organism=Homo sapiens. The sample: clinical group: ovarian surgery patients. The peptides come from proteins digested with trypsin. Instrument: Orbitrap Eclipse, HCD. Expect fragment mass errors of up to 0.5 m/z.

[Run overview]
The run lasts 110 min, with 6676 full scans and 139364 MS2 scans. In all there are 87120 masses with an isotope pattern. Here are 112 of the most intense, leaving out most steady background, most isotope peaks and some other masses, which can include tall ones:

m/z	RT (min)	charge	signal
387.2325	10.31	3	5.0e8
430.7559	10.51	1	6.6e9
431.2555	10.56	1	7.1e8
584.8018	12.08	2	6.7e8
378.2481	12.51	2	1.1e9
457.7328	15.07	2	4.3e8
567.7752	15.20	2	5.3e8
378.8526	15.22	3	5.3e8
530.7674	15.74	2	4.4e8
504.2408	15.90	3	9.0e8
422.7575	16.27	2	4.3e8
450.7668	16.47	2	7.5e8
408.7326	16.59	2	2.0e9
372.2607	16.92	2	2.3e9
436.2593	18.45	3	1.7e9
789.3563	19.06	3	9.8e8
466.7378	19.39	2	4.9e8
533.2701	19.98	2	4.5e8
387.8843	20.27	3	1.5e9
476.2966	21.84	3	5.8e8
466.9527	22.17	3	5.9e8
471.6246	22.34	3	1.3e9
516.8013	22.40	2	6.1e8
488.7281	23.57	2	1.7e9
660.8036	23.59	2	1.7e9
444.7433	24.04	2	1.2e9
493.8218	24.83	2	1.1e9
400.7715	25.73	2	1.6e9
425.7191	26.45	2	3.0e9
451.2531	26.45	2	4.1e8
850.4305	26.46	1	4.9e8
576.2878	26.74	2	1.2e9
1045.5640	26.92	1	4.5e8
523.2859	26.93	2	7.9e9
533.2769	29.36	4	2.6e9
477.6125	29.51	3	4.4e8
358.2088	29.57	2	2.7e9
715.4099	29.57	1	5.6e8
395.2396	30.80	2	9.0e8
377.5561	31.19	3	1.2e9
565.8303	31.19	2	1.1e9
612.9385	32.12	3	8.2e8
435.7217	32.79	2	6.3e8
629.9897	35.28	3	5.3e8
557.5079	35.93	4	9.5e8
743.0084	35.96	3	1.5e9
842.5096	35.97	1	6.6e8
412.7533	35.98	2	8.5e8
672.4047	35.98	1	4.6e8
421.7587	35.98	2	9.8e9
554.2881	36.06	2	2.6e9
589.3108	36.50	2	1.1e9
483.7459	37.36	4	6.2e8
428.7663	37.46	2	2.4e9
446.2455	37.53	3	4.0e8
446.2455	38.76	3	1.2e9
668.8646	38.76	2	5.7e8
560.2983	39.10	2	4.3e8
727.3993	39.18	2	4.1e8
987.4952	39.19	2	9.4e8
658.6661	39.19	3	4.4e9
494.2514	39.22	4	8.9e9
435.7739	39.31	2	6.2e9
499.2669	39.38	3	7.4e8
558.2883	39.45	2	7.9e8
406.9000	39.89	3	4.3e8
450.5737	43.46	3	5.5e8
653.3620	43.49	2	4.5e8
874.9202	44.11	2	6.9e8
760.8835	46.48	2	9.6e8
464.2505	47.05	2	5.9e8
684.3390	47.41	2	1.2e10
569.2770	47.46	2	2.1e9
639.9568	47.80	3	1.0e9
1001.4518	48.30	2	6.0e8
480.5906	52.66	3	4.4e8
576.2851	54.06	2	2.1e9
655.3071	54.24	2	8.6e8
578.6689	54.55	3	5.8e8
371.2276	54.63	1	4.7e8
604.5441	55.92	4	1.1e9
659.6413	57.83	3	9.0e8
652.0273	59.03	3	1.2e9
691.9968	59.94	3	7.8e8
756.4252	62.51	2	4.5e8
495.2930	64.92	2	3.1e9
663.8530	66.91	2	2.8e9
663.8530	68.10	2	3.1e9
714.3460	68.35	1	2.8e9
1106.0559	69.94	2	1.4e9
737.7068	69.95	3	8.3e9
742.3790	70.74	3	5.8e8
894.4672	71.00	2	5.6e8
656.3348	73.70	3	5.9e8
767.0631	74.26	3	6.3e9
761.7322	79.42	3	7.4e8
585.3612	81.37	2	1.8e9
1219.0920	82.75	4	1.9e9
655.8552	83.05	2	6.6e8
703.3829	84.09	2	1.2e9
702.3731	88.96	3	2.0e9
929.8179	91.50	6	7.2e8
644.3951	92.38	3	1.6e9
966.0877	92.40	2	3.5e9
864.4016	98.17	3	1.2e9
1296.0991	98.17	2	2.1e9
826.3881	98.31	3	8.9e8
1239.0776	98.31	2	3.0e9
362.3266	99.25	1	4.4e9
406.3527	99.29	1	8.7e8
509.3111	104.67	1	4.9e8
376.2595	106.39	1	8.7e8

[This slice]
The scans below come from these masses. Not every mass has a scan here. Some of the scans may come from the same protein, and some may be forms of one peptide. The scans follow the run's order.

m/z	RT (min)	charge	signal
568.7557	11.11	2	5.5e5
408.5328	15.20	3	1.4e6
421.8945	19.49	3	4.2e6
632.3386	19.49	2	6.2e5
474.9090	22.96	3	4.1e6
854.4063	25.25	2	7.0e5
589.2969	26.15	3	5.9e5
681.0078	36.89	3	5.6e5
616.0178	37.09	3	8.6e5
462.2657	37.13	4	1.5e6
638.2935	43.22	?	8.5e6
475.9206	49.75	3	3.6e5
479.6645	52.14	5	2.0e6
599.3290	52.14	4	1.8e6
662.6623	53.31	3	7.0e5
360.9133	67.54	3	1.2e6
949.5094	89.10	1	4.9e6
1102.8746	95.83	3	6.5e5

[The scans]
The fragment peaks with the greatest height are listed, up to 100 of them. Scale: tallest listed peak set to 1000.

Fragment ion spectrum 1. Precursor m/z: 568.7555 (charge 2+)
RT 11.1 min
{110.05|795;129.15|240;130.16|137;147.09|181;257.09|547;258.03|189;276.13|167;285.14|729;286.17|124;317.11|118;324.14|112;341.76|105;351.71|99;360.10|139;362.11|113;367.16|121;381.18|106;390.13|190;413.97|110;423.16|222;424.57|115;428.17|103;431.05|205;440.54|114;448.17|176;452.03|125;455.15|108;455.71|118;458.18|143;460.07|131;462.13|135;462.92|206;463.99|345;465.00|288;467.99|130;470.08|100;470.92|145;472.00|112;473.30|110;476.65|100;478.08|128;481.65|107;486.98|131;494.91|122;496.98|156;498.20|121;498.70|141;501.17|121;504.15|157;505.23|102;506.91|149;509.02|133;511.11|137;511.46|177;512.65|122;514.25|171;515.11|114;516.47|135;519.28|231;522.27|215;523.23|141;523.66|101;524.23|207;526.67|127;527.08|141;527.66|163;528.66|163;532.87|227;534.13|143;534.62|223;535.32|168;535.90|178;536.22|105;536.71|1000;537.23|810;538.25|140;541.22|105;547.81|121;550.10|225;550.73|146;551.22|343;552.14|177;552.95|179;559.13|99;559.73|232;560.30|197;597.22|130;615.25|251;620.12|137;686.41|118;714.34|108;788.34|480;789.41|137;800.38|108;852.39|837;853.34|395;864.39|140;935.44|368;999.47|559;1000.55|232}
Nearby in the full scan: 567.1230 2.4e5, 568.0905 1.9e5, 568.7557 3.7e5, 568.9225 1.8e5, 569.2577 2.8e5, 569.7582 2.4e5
Annotation: 147.09 y1, 276.13 y2, 423.16 y3, 522.27 y4, 852.39 y7, 999.47 y8, 285.14 b2, 615.25 b5, 714.34 b6, 129.15 y1-H2O, 597.22 b5-H2O, 257.09 a2, 559.73 parent-H2O++, 853.34 y7 isotope, 1000.55 y8 isotope
Rank 1: HFSQDVM[+15.9949]EK, probability 99%

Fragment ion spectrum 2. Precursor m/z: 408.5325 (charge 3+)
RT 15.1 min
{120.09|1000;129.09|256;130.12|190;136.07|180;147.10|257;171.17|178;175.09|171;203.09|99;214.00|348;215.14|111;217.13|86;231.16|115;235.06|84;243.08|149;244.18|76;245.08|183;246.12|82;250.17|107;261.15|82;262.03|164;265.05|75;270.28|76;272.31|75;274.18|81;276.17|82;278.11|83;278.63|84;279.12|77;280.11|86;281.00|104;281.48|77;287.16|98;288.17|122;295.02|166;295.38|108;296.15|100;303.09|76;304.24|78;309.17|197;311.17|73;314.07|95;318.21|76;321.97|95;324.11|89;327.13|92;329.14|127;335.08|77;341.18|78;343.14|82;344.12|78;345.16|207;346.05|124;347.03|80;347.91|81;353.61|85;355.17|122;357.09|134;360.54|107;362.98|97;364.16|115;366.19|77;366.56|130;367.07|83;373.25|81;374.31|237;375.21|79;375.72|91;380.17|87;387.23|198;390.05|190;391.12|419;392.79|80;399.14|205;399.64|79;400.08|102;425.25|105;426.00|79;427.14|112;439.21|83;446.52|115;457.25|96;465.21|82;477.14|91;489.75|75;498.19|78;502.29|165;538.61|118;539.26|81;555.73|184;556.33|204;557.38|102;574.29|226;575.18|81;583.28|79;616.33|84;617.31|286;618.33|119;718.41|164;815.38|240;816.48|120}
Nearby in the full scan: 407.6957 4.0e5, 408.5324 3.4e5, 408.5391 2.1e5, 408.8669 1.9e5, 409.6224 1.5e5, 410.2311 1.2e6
Annotation: 147.10 y1, 303.09 y2, 374.31 y3, 502.29 y4, 617.31 y5, 309.17 y5++, 718.41 y6, 815.38 y7, 465.21 y8++, 304.24 b5++, 129.09 y1-H2O, 391.12 b3-H2O, 120.09 immonium F, 375.21 y3 isotope, 618.33 y5 isotope, 816.48 y7 isotope
Rank 1: FM[+15.9949]NPTDQARK, probability 99%

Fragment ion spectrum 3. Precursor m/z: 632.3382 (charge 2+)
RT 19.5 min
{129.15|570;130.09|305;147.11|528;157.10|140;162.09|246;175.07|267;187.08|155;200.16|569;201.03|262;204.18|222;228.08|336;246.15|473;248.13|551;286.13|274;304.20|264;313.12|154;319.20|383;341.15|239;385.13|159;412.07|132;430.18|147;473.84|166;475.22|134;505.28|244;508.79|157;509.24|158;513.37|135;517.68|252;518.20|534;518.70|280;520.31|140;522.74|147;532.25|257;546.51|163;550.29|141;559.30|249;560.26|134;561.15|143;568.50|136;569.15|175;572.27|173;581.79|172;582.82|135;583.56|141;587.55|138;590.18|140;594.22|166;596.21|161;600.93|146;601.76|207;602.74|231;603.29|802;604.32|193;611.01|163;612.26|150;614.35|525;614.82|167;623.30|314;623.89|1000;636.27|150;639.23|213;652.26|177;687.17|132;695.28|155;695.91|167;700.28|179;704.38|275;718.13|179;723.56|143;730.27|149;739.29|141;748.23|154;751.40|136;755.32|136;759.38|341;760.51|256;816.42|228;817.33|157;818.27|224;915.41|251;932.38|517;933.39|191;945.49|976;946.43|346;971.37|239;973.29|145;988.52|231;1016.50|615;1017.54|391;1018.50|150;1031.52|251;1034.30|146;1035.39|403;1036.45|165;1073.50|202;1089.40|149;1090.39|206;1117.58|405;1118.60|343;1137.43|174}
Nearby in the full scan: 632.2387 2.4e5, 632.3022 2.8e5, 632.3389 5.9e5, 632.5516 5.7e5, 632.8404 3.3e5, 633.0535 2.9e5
Annotation: 147.11 y1, 248.13 y2, 319.20 y3, 505.28 y5, 652.26 y6, 751.40 y7, 1035.39 y9, 518.20 y9++, 385.13 b3, 513.37 b4, 759.38 b6, 816.42 b7, 945.49 b8, 1016.50 b9, 1117.58 b10, 129.15 y1-H2O, 430.18 y4-H2O, 623.30 parent-H2O++, 946.43 b8 isotope, 1017.54 b9 isotope, 1036.45 y9 isotope, 1118.60 b10 isotope
Rank 1: VERQVFGEATK, probability 99%

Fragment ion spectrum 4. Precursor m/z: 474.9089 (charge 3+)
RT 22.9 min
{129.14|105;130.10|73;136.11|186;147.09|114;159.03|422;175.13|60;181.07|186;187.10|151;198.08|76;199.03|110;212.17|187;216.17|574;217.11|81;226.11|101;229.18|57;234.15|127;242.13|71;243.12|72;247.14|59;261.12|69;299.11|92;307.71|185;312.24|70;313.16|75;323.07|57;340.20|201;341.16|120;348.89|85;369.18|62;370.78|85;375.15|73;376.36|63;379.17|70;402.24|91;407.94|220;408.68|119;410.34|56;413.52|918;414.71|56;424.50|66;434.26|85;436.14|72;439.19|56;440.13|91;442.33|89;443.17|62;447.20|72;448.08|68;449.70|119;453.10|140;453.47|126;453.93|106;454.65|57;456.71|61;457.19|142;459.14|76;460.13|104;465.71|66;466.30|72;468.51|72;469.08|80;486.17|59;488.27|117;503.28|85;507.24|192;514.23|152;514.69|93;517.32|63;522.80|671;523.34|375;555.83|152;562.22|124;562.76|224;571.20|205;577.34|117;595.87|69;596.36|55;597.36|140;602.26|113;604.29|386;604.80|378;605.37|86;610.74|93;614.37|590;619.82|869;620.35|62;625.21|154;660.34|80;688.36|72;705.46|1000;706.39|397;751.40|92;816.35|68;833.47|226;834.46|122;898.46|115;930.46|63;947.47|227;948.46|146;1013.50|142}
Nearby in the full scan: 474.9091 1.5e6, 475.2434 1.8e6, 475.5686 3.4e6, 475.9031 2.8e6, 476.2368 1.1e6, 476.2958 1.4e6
Annotation: 147.09 y1, 507.24 y4, 705.46 y6, 833.47 y7, 947.47 y8, 522.80 y9++, 604.29 y10++, 216.17 b2, 379.17 b3, 129.14 y1-H2O, 187.10 y2-NH3, 688.36 y6-NH3, 930.46 y8-NH3, 198.08 b2-H2O, 898.46 b8-H2O, 449.70 b8-H2O++, 562.22 a5, 469.08 parent-H2O+++, 136.11 immonium Y, 706.39 y6 isotope, 834.46 y7 isotope, 948.46 y8 isotope
Rank 1: SQYPNQPTRFGK, probability 99%

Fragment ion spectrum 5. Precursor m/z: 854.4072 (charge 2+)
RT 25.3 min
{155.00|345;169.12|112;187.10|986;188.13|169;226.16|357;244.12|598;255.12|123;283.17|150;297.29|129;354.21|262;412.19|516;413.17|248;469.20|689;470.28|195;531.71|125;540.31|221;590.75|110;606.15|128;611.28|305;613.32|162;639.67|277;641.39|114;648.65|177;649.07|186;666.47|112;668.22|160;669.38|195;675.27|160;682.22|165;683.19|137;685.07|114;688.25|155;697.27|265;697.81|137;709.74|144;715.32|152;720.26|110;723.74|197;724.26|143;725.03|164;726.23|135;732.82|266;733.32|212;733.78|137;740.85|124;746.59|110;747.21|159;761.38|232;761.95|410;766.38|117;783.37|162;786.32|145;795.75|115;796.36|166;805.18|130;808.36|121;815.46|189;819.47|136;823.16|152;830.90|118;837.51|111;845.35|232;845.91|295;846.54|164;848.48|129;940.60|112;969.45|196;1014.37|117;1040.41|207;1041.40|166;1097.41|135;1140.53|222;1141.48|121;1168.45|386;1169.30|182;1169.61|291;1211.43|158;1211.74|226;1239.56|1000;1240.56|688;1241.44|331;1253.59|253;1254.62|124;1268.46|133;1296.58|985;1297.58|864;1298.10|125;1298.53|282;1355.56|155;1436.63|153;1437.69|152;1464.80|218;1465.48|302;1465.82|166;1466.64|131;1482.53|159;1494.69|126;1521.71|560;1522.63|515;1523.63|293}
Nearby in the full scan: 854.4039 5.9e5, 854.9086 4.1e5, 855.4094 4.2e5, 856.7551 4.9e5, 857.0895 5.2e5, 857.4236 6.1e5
Annotation: 1014.37 y11, 1168.45 y13, 1239.56 y14, 1296.58 y15, 1464.80 y17, 732.82 y17++, 1521.71 y18, 761.38 y18++, 187.10 b2, 244.12 b3, 412.19 b5, 469.20 b6, 540.31 b7, 169.12 b2-H2O, 226.16 b3-H2O, 733.32 b10-H2O, 845.35 parent-H2O++, 470.28 b6 isotope, 1169.30 y13 isotope, 1240.56 y14 isotope, 1297.58 y15 isotope, 1522.63 y18 isotope
Rank 1: DAGAPGAPGGKGDAGAPGER, probability 70%; else another sequence or form, probability 30%

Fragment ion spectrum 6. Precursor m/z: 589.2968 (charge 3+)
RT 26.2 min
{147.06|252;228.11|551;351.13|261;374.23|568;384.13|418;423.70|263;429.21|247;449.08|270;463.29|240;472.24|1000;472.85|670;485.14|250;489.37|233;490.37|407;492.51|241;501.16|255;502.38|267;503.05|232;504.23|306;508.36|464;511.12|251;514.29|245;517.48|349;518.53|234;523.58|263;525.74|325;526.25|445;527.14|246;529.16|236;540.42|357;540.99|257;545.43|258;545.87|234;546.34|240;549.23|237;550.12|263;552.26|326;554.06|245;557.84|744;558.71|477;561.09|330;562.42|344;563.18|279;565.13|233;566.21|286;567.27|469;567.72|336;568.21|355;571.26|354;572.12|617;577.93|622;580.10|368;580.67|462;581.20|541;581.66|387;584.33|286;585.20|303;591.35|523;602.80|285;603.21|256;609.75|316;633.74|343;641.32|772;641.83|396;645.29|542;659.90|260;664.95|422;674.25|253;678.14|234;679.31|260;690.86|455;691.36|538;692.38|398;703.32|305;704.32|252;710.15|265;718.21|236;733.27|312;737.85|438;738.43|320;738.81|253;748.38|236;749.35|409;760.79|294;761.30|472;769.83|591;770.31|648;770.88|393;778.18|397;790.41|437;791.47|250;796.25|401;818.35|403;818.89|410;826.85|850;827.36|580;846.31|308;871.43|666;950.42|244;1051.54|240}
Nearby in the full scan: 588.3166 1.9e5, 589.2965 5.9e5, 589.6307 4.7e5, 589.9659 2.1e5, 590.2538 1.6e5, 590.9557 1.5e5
Annotation: 147.06 y1, 374.23 y3, 489.37 y4, 703.32 y6, 790.41 y7, 1051.54 y9, 526.25 y9++, 641.32 y11++, 690.86 y12++, 770.31 y14++, 826.85 y15++, 228.11 b2, 485.14 b5, 791.47 y7 isotope
Rank 1: INGTVTENM[+15.9949]SLTDARK, probability 99%

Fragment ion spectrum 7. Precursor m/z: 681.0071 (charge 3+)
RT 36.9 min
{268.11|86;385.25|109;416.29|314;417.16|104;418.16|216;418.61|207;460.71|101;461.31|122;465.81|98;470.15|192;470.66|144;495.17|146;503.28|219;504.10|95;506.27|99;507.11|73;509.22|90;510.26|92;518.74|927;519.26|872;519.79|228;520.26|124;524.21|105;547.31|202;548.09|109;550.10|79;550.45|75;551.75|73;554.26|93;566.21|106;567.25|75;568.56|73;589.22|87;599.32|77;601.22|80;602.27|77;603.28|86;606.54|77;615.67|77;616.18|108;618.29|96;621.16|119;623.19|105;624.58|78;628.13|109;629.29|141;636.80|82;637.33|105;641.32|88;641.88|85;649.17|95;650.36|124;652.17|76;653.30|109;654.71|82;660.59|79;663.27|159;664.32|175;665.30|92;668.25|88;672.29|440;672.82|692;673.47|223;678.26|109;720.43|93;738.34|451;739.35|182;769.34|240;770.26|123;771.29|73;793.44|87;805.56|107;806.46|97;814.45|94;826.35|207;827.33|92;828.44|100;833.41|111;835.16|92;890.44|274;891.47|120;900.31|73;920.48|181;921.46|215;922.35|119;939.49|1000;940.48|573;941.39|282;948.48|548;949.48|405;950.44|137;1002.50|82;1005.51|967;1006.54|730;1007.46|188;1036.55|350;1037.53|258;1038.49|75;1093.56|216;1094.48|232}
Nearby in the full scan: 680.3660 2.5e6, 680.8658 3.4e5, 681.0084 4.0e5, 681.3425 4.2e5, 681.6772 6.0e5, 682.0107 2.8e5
Annotation: 416.29 y4, 601.22 y6, 672.29 y7, 769.34 y8, 826.35 y9, 939.49 y10, 1036.55 y11, 518.74 y11++, 1093.56 y12, 547.31 y12++, 738.34 b8, 948.48 b10, 1005.51 b11, 503.28 b11++, 551.75 b12++, 636.80 b14++, 890.44 b20++, 921.46 y10-H2O, 664.32 b7-NH3, 599.32 b13-H2O++, 417.16 y4 isotope, 665.30 b7-NH3 isotope, 739.35 b8 isotope, 770.26 y8 isotope, 827.33 y9 isotope, 922.35 y10-H2O isotope, 940.48 y10 isotope, 949.48 b10 isotope, 1006.54 b11 isotope, 1037.53 y11 isotope
Rank 1: DGPRGPTGPIGPP[+15.9949]GPAGQPGDK, probability 90%

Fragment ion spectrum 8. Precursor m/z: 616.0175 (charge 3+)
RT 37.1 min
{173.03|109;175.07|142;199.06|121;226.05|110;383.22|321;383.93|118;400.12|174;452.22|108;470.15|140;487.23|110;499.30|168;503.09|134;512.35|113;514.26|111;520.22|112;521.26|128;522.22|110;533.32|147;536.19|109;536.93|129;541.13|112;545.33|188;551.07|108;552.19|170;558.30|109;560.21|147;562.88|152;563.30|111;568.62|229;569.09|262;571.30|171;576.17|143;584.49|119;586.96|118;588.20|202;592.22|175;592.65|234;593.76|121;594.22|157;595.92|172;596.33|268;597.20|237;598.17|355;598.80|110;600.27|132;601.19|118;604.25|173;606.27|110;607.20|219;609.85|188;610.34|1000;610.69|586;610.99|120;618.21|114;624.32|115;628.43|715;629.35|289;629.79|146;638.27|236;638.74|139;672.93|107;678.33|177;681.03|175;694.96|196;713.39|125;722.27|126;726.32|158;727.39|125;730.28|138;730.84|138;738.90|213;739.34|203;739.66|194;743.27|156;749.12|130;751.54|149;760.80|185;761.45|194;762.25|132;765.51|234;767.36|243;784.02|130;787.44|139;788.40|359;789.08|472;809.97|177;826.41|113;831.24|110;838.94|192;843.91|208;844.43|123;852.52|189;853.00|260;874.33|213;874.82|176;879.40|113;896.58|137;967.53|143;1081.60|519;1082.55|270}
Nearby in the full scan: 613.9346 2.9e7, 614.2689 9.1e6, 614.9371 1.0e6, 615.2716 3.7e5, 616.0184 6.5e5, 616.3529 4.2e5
Annotation: 175.07 y1, 571.30 y5, 628.43 y6, 765.51 y7, 383.22 y7++, 738.90 y13++, 788.40 y14++, 852.52 y15++, 767.36 b7, 896.58 b8, 967.53 b9, 1081.60 b10, 609.85 b11++, 694.96 b13++, 751.54 b14++, 629.35 y6 isotope, 1082.55 b10 isotope
Rank 1: AAQVQRLEANHGLLVAR, probability 99%

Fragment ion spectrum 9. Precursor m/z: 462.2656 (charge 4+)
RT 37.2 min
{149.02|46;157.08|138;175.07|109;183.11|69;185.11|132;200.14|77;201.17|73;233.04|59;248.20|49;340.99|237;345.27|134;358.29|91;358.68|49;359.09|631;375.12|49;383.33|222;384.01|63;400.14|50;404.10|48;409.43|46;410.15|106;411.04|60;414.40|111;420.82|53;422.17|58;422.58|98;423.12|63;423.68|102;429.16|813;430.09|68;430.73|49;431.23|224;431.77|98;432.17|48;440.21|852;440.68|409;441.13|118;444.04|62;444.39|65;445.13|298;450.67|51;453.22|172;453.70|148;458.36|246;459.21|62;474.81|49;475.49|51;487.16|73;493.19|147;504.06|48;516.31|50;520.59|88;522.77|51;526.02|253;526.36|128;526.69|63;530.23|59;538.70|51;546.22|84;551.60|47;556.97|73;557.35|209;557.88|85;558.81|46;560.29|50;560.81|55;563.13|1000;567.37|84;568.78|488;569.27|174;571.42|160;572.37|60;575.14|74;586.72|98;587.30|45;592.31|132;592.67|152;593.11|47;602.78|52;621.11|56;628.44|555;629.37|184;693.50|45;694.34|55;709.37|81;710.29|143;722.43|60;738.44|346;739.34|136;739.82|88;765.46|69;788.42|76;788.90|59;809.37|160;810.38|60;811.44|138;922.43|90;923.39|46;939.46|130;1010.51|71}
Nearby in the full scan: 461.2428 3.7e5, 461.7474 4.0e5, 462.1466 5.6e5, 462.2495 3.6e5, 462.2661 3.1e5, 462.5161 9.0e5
Same neutral mass as scan 8, at another charge and at about the same time. Recurring here: that scan's y1, y5, y6, y7 and y7++.
Annotation: 175.07 y1, 345.27 y3, 458.36 y4, 571.42 y5, 628.44 y6, 765.46 y7, 383.33 y7++, 440.68 y8++, 493.19 y13+++, 568.78 y15+++, 592.67 y16+++, 157.08 y1-H2O, 459.21 y4 isotope, 572.37 y5 isotope, 629.37 y6 isotope
Rank 1: AAQVQRLEANHGLLVAR, probability 99%

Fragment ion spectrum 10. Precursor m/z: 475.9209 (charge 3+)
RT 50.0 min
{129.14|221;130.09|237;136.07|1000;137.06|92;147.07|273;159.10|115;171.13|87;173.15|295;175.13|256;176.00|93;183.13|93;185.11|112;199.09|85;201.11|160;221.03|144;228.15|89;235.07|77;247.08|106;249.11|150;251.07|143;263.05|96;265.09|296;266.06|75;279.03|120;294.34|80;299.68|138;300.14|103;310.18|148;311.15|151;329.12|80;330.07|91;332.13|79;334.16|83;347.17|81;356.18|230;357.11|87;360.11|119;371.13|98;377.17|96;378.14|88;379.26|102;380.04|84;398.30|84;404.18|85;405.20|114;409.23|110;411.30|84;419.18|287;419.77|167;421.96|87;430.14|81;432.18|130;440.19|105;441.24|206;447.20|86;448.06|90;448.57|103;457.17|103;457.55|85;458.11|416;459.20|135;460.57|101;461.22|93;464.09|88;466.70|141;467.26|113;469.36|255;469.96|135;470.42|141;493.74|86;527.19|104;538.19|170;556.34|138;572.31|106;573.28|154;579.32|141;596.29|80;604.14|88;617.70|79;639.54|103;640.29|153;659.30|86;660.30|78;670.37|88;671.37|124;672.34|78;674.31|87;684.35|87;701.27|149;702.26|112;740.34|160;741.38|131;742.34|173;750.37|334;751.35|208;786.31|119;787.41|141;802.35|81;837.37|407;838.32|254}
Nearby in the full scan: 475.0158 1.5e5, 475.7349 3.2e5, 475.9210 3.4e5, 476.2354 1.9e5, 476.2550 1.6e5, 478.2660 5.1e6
Annotation: 147.07 y1, 432.18 y4, 579.32 y5, 742.34 y6, 356.18 b3, 469.36 b4, 235.07 b4++, 556.34 b5, 684.35 b6, 640.29 b11++, 228.15 b2 or y2-H2O, 136.07 immonium Y
Rank 1: RAQLSQYFDAVK, probability 99%

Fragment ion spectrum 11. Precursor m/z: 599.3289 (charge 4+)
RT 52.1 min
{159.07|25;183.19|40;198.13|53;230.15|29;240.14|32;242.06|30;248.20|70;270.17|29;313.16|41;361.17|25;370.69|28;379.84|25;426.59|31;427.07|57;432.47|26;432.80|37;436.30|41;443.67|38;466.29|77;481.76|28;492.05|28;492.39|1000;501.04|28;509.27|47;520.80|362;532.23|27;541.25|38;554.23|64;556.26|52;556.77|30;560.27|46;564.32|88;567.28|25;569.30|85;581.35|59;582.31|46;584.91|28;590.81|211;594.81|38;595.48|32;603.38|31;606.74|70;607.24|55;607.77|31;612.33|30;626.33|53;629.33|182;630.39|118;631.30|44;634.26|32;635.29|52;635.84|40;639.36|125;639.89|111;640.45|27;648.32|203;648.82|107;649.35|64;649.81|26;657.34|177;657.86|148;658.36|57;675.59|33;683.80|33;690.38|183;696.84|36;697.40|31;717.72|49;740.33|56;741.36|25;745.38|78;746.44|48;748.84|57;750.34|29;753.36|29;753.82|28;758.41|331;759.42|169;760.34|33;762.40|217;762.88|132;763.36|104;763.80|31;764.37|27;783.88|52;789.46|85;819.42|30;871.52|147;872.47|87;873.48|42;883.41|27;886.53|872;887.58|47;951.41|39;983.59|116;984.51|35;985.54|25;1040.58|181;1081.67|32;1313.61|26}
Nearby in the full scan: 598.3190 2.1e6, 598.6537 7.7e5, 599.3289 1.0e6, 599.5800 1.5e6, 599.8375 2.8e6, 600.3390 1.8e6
Annotation: 466.29 y3, 629.33 y4, 758.41 y5, 871.52 y6, 1081.67 y8, 270.17 b2, 745.38 b6, 983.59 b8, 492.39 b8++, 1313.61 b11, 657.34 b11++, 762.40 b13++, 564.32 b5-H2O, 648.32 b11-H2O++, 746.44 b6 isotope, 759.42 y5 isotope, 872.47 y6 isotope
Rank 1: IRLQAYHTQTTPLIEYYRK, probability 99%

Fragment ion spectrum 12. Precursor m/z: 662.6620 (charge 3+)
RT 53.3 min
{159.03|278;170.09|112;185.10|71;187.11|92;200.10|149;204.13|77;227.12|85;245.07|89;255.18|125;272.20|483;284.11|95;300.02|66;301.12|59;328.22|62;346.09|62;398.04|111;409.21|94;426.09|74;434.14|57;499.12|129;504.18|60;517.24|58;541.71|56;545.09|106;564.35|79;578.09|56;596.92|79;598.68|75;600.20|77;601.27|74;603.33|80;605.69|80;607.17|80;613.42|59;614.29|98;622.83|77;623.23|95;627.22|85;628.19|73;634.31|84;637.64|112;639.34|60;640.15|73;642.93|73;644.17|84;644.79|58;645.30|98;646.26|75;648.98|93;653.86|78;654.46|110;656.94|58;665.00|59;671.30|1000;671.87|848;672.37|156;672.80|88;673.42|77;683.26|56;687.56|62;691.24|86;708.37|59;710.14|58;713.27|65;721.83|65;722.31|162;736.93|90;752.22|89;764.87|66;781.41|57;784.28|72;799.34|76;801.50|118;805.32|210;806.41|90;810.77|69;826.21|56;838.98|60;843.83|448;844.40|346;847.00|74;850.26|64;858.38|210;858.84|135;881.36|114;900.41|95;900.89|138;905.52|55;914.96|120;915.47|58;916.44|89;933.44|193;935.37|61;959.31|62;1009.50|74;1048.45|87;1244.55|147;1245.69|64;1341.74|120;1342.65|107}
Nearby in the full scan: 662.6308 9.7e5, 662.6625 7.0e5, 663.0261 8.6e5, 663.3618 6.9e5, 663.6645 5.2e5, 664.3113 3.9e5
Annotation: 708.37 y6, 805.32 y7, 933.44 y8, 1048.45 y9, 1244.55 y11, 623.23 y11++, 1341.74 y12, 671.30 y12++, 722.31 y13++, 843.83 y15++, 900.89 y16++, 645.30 b5, 683.26 b12++, 603.33 y5-H2O, 691.24 y6-NH3, 916.44 y8-NH3, 627.22 b5-H2O, 272.20 a2, 159.03 immonium W, 806.41 y7 isotope, 1245.69 y11 isotope, 1342.65 y12 isotope
Rank 1: WIDETPPVDQPSRFGNK, probability 99%

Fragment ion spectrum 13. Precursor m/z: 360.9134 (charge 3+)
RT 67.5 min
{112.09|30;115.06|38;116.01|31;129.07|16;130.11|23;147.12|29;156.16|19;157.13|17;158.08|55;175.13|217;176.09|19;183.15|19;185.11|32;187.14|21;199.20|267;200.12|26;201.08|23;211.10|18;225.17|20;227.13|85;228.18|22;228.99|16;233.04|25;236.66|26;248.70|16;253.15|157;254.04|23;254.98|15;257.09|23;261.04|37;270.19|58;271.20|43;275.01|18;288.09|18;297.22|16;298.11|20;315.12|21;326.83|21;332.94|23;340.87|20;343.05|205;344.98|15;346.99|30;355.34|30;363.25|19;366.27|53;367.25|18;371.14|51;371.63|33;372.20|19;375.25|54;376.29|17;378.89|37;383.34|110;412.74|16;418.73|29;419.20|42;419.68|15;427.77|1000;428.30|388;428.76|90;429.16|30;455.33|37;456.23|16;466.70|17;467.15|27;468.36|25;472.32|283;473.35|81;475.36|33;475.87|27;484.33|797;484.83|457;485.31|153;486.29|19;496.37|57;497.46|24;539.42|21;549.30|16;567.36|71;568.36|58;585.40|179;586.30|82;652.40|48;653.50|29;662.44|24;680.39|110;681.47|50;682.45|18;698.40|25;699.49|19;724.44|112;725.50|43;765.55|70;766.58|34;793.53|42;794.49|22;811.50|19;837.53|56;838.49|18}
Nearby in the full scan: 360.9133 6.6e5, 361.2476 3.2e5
Annotation: 175.13 y1, 375.25 y3, 472.32 y4, 236.66 y4++, 585.40 y5, 427.77 y7++, 484.33 y8++, 227.13 b2, 496.37 b4, 793.53 b7, 158.08 y1-NH3, 270.19 y2-H2O, 724.44 y6-NH3, 199.20 a2, 376.29 y3 isotope, 473.35 y4 isotope, 497.46 b4 isotope, 586.30 y5 isotope, 725.50 y6-NH3 isotope, 794.49 b7 isotope
Rank 1: LLLRLPSLR, probability 99%

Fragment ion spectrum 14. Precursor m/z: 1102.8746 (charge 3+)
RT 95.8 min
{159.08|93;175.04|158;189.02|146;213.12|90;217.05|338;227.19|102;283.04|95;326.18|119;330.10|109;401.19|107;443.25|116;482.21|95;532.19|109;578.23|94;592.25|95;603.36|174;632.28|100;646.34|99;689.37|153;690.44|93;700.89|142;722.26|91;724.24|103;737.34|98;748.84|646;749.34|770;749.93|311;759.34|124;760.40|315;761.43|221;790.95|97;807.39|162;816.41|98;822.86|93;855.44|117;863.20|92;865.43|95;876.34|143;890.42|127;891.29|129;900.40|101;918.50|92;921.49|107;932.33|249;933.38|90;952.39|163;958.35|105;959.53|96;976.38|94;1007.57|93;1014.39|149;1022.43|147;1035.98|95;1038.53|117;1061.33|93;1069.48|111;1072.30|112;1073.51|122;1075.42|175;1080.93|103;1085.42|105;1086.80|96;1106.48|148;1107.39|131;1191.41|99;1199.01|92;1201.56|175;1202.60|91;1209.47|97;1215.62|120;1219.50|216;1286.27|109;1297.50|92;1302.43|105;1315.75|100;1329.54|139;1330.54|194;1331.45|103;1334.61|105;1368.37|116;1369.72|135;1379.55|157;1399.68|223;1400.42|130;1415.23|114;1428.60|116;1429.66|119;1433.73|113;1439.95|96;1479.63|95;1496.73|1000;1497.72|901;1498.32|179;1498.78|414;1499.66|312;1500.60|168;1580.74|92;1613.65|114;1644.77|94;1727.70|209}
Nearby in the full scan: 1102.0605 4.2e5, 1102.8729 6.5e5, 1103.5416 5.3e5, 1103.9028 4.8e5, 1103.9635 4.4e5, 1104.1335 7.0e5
Annotation: 689.37 y5, 760.40 y6, 1038.53 y8, 1201.56 y9, 1399.68 y11, 1496.73 y12, 749.34 y12++, 952.39 y15++, 217.05 b2, 330.10 b3, 1106.48 b10, 1219.50 b11, 759.34 b14++, 1580.74 b27++, 189.02 a2, 159.08 immonium W, 1107.39 b10 isotope, 1202.60 y9 isotope, 1497.72 y12 isotope
Rank 1: SELSGNM[+15.9949]EELILALFM[+15.9949]PPTYYDAWSLRK, probability 99%

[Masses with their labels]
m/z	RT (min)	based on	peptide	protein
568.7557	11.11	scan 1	HFSQDVM[+15.9949]EK	DDX60
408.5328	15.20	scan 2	FM[+15.9949]NPTDQARK	WBP11
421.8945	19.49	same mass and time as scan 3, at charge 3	VERQVFGEATK	CTSD
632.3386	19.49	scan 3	VERQVFGEATK	CTSD
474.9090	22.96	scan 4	SQYPNQPTRFGK	NR2F2
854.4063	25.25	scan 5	DAGAPGAPGGKGDAGAPGER (uncertain)	COL3A1, if the peptide is right
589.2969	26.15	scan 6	INGTVTENM[+15.9949]SLTDARK	TJP2
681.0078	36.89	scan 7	DGPRGPTGPIGPP[+15.9949]GPAGQPGDK	COL3A1
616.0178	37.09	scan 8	AAQVQRLEANHGLLVAR	CAVIN3
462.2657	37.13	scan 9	AAQVQRLEANHGLLVAR	CAVIN3
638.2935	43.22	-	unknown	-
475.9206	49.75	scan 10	RAQLSQYFDAVK	WBP11
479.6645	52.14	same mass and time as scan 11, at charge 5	IRLQAYHTQTTPLIEYYRK	AK2
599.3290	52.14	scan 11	IRLQAYHTQTTPLIEYYRK	AK2
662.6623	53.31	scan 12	WIDETPPVDQPSRFGNK	PTPA
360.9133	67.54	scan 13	LLLRLPSLR	NR2F2 (or a close relative)
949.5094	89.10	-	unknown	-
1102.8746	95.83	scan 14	SELSGNM[+15.9949]EELILALFM[+15.9949]PPTYYDAWSLRK	ANXA7

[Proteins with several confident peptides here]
- Scans 2 and 10: 2 peptides of WW domain-binding protein 11 (WBP11, Q9Y2W2). These scans cover residues 14-23 and 118-129 of its 641 residues.
- Scans 4 and 13: 2 peptides of COUP transcription factor 2 (NR2F2, P24468). These scans cover residues 351-371 of its 414 residues. 1 of the peptides could also come from a close relative.